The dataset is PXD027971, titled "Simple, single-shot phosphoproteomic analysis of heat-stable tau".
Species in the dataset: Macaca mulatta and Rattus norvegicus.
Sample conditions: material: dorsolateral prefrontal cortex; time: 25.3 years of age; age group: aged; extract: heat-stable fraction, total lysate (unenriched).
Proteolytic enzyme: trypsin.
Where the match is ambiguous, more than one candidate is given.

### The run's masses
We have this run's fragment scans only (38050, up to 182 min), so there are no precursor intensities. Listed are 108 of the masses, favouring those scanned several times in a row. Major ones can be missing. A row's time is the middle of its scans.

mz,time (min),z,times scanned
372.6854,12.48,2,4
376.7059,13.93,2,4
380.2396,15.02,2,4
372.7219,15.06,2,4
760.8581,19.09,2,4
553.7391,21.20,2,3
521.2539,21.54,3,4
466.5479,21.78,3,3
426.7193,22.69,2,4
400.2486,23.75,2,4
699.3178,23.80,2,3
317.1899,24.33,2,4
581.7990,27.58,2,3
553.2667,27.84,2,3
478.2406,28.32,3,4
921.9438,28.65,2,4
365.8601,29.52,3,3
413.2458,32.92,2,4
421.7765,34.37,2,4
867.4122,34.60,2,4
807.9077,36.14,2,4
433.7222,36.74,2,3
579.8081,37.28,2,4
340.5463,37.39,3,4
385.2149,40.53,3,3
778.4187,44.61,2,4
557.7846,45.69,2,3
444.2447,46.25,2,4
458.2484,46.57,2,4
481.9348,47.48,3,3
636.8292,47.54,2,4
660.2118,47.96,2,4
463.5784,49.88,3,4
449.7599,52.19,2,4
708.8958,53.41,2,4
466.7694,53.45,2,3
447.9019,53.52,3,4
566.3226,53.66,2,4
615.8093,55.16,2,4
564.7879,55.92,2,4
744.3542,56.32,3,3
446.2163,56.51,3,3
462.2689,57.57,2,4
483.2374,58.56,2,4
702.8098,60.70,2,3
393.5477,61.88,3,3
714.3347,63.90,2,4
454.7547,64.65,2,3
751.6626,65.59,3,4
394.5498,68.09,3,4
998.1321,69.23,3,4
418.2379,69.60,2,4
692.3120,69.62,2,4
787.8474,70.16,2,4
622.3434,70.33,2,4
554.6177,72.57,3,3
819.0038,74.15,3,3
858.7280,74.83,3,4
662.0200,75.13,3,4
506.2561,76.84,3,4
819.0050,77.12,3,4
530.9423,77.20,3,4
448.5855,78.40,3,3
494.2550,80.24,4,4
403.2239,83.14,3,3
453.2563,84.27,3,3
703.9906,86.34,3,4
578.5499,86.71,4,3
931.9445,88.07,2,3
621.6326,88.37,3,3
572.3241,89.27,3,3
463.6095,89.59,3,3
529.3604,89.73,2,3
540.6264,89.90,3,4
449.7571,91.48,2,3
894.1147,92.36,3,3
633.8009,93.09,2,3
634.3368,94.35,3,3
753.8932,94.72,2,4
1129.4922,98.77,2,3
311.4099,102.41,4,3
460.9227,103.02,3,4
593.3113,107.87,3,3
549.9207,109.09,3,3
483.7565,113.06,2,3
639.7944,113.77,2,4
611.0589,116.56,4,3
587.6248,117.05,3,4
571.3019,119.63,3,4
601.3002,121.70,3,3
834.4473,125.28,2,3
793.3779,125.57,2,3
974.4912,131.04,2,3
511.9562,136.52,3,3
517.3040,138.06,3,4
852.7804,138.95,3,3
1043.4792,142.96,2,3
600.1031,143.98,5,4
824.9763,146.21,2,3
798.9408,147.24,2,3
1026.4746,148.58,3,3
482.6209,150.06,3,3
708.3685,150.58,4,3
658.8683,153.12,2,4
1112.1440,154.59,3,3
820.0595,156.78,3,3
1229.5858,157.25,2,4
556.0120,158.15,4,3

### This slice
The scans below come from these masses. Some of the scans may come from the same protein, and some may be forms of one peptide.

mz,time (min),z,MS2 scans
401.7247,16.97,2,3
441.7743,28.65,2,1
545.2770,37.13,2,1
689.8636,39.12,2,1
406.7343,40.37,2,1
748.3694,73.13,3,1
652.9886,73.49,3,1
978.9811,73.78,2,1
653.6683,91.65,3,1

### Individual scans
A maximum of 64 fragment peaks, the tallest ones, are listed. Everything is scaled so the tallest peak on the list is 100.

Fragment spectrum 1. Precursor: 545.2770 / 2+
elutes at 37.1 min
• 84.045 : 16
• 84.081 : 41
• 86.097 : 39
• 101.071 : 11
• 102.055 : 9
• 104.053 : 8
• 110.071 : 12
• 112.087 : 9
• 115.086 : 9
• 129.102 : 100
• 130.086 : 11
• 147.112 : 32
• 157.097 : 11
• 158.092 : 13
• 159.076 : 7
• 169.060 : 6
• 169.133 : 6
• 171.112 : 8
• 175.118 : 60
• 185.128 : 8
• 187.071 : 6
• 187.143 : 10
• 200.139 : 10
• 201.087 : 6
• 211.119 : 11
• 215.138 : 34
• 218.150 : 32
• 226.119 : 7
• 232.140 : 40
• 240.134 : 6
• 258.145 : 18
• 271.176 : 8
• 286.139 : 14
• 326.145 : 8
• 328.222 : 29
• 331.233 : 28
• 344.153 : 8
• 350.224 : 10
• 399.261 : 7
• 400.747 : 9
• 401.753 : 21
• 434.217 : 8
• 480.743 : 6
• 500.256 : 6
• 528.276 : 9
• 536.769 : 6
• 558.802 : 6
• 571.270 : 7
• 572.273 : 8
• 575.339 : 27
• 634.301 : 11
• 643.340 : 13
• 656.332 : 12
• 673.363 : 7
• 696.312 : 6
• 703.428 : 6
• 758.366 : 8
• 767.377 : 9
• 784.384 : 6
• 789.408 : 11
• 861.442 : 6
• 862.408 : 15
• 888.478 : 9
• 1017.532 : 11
Possible identities:
- AREVAEQMR: 0.99
Source protein: MAP7 domain containing 2 (MAP7D2, A0A1D5Q3T0)
Fragment ions:
- 175.118: y1
- 84.045: imm E-H2O
- 862.408: y7
- 158.092: y1-NH3
- 656.332: b6
- 101.071: imm Q
- 211.119: b2-NH3
- 634.301: y5
- 767.377: b7-NH3
- 102.055: imm E
- 112.087: imm R-NH3
- 434.217: y3
- 104.053: imm M
- 536.769: p-NH3 2+
- 784.384: b7

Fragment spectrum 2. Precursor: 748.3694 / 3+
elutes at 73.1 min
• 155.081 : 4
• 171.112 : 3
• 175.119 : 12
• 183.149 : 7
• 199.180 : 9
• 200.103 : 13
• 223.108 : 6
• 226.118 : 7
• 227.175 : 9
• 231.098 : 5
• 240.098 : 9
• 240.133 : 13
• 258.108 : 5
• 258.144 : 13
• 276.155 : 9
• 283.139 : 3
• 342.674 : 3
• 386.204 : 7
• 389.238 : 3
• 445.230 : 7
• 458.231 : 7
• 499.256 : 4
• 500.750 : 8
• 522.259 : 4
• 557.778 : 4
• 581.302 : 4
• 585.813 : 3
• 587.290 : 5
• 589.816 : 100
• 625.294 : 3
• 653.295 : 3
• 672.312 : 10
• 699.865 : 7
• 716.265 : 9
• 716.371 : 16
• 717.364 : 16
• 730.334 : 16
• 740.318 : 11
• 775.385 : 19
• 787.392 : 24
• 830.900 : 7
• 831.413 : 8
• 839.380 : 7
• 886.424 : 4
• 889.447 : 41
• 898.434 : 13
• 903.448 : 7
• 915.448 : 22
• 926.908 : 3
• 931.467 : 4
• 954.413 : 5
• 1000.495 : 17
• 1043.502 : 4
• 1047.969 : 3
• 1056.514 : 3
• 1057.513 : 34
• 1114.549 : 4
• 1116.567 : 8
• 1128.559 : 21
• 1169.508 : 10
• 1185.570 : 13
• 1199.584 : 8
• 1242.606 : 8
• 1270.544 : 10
Possible identities:
- ERESTLAQQAAGPQGEEALEK selected as M+1: 0.99
Source protein: MAP7 domain containing 2 (MAP7D2, A0A1D5Q3T0)
Fragment ions:
- 1057.513: y10
- 787.392: b7
- 915.448: b8
- 1128.559: y11
- 775.385: y7
- 1000.495: y9
- 258.144: y2-H2O
- 200.103: int(AAG)
- 898.434: b8-NH3
- 1185.570: b11
- 276.155: y2
- 1199.584: y12
- 500.750: y9 2+
- 1242.606: b12
- 226.118: int(AGP)
- 903.448: y8
- 458.231: b8 2+
- 557.778: b10 2+
- 1114.549: b10
- 1043.502: b9
- 522.259: b9 2+
- 886.424: y8-NH3
- 389.238: y3
- 283.139: int(GPQ)

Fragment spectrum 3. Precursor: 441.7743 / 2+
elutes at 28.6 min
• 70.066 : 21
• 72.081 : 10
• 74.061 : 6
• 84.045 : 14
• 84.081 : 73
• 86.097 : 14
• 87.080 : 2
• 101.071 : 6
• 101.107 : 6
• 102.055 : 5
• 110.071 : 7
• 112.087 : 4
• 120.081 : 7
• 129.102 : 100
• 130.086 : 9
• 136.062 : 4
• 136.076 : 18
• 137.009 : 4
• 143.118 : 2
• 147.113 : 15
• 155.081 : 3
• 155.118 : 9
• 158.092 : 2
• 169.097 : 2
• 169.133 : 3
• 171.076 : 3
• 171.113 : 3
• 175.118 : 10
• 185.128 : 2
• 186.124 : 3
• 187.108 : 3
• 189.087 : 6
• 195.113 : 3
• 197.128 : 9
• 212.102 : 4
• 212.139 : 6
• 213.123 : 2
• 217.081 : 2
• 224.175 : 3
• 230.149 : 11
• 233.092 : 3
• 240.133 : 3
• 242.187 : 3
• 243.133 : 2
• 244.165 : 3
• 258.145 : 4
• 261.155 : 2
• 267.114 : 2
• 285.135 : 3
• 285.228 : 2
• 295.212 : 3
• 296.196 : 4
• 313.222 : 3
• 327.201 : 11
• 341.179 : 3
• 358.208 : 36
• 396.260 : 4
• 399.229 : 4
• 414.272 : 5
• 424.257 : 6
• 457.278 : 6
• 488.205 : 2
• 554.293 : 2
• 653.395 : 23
Possible identities:
- TKPVVPNK: 0.99
Source protein: MAP7 domain containing 2 (MAP7D2, A0A1D5Q3T0)
Fragment ions:
- 129.102: y1-H2O
- 84.081: imm K-NH3
- 358.208: y3
- 653.395: y6
- 70.066: imm P
- 147.113: y1
- 327.201: b3
- 230.149: b2
- 72.081: imm V
- 130.086: y1-NH3
- 457.278: y4
- 101.107: imm K
- 74.061: a1
- 212.139: b2-H2O
- 296.196: int(PVV)
- 341.179: y3-NH3
- 213.123: b2-NH3
- 261.155: y2

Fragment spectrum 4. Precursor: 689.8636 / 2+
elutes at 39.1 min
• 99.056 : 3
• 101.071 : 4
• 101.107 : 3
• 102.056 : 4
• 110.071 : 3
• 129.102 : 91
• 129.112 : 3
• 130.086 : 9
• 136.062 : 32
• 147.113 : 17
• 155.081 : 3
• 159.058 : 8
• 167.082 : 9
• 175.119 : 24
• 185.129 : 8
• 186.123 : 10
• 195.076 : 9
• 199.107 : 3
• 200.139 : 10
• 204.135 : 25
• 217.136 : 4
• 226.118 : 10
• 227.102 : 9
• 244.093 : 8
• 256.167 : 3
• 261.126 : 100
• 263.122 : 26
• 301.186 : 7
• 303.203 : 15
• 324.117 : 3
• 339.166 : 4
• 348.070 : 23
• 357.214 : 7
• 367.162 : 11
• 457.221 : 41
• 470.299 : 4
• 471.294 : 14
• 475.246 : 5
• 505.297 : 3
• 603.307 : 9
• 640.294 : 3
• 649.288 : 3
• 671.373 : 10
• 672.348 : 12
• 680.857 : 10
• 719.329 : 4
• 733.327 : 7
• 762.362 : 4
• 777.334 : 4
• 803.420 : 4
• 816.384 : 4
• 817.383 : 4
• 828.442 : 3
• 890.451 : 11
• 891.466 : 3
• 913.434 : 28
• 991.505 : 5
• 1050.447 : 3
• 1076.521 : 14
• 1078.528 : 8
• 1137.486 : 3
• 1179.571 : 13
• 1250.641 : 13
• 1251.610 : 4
Possible identities:
- KATSTSISGAGDVGK: 0.99
Source protein: MAP7 domain containing 2 (MAP7D2, A0A1D5Q3T0)
Fragment ions:
- 129.102: y1-H2O
- 204.135: y2
- 147.113: y1
- 303.203: y3
- 1076.521: b12
- 1250.641: y14
- 1179.571: y13
- 672.348: b7-NH3
- 890.451: y10
- 200.139: b2
- 186.123: y2-H2O
- 671.373: b7-H2O
- 680.857: p-H2O 2+
- 603.307: y7
- 130.086: y1-NH3
- 244.093: int(AGD)
- 1078.528: y12
- 301.186: b3
- 991.505: y11
- 475.246: y5
- 803.420: y9
- 101.107: a1

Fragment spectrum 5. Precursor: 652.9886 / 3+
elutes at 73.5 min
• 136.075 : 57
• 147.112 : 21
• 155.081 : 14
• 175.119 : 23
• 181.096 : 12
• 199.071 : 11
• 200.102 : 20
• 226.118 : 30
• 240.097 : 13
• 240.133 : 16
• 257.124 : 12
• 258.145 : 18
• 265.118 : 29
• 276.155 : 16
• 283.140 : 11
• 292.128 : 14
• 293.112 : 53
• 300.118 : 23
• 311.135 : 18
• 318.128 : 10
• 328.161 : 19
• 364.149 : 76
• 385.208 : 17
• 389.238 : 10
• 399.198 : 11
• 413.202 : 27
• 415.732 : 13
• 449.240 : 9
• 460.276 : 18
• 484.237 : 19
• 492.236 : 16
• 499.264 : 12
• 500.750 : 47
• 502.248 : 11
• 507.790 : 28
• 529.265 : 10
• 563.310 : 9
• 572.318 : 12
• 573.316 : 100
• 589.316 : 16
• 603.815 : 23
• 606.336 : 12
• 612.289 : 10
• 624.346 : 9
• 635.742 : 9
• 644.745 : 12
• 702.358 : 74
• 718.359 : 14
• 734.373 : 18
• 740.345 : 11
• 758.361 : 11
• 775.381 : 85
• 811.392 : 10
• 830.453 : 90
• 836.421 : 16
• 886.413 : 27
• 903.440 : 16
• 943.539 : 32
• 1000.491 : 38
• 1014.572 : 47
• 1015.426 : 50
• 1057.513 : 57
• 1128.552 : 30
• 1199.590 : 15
Possible identities:
- ESTLAQQAAGPQGEEALEK: 0.99
Source protein: MAP7 domain containing 2 (MAP7D2, A0A1D5Q3T0)
Fragment ions:
- 775.381: y7
- 1057.513: y10
- 500.750: y9 2+
- 1000.491: y9
- 1128.552: y11
- 226.118: int(AGP)
- 413.202: b4-H2O
- 886.413: y8-NH3
- 300.118: b3-H2O
- 147.112: y1
- 200.102: int(AAG)
- 484.237: b5-H2O
- 328.161: int(AQQ)
- 460.276: y4
- 258.145: y2-H2O
- 492.236: y9-NH3 2+
- 589.316: y5
- 903.440: y8
- 276.155: y2
- 1199.590: y12
- 718.359: y6
- 758.361: b7
- 199.071: b2-H2O
- 502.248: b5
- 399.198: int(AQQA)
- 283.140: int(GPQ)
- 811.392: b8-H2O
- 389.238: y3
- 529.265: y10 2+
- 318.128: b3

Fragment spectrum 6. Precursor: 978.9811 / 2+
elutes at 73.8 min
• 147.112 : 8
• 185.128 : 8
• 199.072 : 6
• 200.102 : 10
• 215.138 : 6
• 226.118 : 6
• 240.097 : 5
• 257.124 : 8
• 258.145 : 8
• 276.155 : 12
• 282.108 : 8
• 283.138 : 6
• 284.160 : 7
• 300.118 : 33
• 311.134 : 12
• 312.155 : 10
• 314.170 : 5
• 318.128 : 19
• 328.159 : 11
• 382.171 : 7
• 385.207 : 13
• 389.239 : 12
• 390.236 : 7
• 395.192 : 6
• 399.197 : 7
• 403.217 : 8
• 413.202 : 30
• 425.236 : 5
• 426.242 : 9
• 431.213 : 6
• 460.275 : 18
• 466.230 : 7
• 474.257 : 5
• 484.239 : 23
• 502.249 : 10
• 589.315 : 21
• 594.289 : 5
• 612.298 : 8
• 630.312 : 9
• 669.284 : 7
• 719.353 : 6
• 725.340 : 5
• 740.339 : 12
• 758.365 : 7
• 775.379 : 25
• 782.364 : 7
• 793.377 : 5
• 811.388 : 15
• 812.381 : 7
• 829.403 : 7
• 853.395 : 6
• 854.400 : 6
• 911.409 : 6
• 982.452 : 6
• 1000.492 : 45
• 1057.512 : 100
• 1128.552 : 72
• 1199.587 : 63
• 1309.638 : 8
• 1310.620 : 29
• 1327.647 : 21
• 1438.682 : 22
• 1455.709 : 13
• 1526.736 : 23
Same neutral mass as scan 5, at another charge and at about the same time. Shared peaks include that scan's y3, y4, y5, y7, y9, y10, y11 and y12.
Possible identities:
- ESTLAQQAAGPQGEEALEK: 0.99
Source protein: MAP7 domain containing 2 (MAP7D2, A0A1D5Q3T0)
Fragment ions:
- 1057.512: y10
- 1128.552: y11
- 1199.587: y12
- 1000.492: y9
- 300.118: b3-H2O
- 413.202: b4-H2O
- 1310.620: y13-NH3
- 775.379: y7
- 484.239: b5-H2O
- 1526.736: y15
- 1438.682: y14-NH3
- 1327.647: y13
- 589.315: y5
- 318.128: b3
- 460.275: y4
- 811.388: b8-H2O
- 1455.709: y14
- 276.155: y2
- 389.239: y3
- 328.159: int(AQQ)
- 200.102: int(AQ)
- 502.249: b5
- 630.312: b6
- 258.145: y2-H2O
- 403.217: a4
- 612.298: b6-H2O
- 147.112: y1
- 257.124: int(QQ)
- 185.128: int(LA)
- 1309.638: y13-H2O
- 758.365: b7
- 399.197: int(AQQA)
- 829.403: b8
- 812.381: b8-NH3
- 226.118: int(PQ)
- 719.353: y14-H2O 2+
- 283.138: int(GPQ)
- 199.072: b2-H2O
- 215.138: int(TL)
- 431.213: b4
- 474.257: a5
- 314.170: int(EAL)

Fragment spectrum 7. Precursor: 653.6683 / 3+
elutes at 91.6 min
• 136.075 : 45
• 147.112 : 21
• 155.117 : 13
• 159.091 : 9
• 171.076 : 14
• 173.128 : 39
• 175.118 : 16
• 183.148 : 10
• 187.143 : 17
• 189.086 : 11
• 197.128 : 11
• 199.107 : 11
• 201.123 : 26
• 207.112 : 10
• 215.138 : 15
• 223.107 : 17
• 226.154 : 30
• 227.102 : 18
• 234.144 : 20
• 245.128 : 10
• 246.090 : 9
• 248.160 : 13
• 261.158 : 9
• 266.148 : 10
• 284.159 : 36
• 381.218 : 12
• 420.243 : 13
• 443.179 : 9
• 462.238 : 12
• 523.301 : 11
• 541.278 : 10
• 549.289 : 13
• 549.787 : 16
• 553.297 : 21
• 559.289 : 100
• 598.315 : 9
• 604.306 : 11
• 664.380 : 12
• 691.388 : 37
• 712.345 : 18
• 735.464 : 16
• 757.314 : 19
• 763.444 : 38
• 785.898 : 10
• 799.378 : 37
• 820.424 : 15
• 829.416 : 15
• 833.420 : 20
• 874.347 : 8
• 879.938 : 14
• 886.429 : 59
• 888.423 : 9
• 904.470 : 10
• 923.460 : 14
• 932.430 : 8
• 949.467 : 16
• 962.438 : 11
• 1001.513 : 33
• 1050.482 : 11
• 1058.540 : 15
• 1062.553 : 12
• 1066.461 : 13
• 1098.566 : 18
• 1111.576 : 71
Possible identities:
- LSTSTMNLPKPTEPPMSK: 0.99
Source protein: MAP7 domain containing 2 (MAP7D2, A0A1D5Q3T0)
Fragment ions:
- 559.289: y5
- 1111.576: y10
- 886.429: y8
- 173.128: a2
- 284.159: b3-H2O
- 201.123: b2
- 147.112: y1
- 553.297: int(PKPTE)
- 234.144: y2
- 223.107: y4-NH3 2+
- 829.416: y15 2+
- 879.938: y16 2+
- 923.460: y17 2+
- 462.238: y4
- 541.278: y5-H2O
- 785.898: y14 2+

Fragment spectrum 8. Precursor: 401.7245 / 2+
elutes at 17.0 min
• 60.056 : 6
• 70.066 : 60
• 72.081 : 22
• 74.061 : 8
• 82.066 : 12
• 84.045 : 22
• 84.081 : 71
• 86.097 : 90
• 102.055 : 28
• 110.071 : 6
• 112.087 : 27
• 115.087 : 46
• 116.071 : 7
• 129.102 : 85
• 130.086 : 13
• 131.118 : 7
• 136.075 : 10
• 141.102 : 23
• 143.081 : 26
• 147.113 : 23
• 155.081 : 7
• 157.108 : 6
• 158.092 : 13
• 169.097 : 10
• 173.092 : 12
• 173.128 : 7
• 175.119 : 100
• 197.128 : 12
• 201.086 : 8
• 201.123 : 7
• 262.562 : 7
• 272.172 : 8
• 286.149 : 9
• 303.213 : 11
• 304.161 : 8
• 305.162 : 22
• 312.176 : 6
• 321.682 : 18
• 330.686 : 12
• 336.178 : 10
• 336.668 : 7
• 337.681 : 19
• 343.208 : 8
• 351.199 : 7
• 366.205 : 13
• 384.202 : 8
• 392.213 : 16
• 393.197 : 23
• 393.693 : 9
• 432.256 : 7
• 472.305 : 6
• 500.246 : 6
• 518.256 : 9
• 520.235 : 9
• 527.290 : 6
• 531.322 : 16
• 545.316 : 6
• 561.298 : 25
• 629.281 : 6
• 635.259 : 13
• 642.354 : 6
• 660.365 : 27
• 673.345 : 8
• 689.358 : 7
Possible identities:
- AAVEEKR: 0.70
- AAEEVKR: 0.30
Source protein: MAP7 domain containing 2 (MAP7D2, A0A1D5Q3T0), if the peptide is right
Fragment ions (best match):
- 175.119: y1
- 84.081: imm K-NH3
- 115.087: a2
- 102.055: imm E
- 660.365: y5
- 112.087: imm R-NH3
- 143.081: b2
- 561.298: y4
- 72.081: imm V
- 84.045: imm E-H2O
- 321.682: y5-H2O 2+
- 366.205: y6 2+
- 158.092: y1-NH3
- 330.686: y5 2+
- 303.213: y2
- 432.256: y3
- 157.108: y1-H2O
- 642.354: y5-H2O

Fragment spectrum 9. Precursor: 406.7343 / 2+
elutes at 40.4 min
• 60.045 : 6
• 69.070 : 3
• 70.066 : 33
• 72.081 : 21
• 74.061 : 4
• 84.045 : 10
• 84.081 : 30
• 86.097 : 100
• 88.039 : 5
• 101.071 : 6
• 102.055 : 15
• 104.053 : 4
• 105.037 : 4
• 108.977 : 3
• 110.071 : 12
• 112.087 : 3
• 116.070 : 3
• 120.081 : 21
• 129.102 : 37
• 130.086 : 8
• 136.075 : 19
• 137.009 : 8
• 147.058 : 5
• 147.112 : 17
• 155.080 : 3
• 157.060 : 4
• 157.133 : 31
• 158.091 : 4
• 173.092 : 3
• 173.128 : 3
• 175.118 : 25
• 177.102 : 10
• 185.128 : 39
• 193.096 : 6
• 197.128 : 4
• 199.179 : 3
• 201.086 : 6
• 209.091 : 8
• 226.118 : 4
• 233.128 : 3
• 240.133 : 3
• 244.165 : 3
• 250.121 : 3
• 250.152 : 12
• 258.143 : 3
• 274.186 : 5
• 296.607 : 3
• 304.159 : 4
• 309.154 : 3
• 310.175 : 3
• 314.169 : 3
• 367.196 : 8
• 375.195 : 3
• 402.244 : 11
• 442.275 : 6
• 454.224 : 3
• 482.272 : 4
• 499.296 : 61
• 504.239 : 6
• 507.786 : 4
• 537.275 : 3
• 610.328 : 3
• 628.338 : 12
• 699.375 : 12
Possible identities:
- IAEPGAVR: 0.99
Source protein: MAP7 domain containing 2 (MAP7D2, A0A1D5Q3T0)
Fragment ions:
- 86.097: imm L/I
- 499.296: y5
- 185.128: b2
- 70.066: imm P
- 157.133: a2
- 175.118: y1
- 72.081: imm V
- 102.055: imm E
- 699.375: y7
- 628.338: y6
- 250.152: y5 2+
- 402.244: y4
- 84.045: imm E-H2O
- 201.086: int(AE)
- 274.186: y2
- 226.118: int(PGA)
- 482.272: y5-NH3
- 158.091: y1-NH3
- 610.328: y6-H2O
- 155.080: int(PG)
- 173.092: int(AE-CO)
- 112.087: imm R-NH3
- 314.169: b3

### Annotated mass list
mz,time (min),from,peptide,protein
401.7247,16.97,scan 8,AAVEEKR (uncertain),"MAP7D2, if the peptide is right"
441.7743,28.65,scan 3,TKPVVPNK,MAP7D2
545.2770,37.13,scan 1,AREVAEQMR,MAP7D2
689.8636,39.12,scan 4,KATSTSISGAGDVGK,MAP7D2
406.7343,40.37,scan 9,IAEPGAVR,MAP7D2
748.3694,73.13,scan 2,ERESTLAQQAAGPQGEEALEK selected as M+1,MAP7D2
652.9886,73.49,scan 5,ESTLAQQAAGPQGEEALEK,MAP7D2
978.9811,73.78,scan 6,ESTLAQQAAGPQGEEALEK,MAP7D2
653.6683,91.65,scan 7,LSTSTMNLPKPTEPPMSK,MAP7D2

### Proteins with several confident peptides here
- Scans 1, 2, 3, 4, 5, 6, 7 and 9: 7 peptides of MAP7 domain containing 2 (MAP7D2, A0A1D5Q3T0). These scans cover residues 26-33, 198-215, 252-266, 366-386, 543-551 and 607-614 of its 760 residues. Scan 8 may belong here too.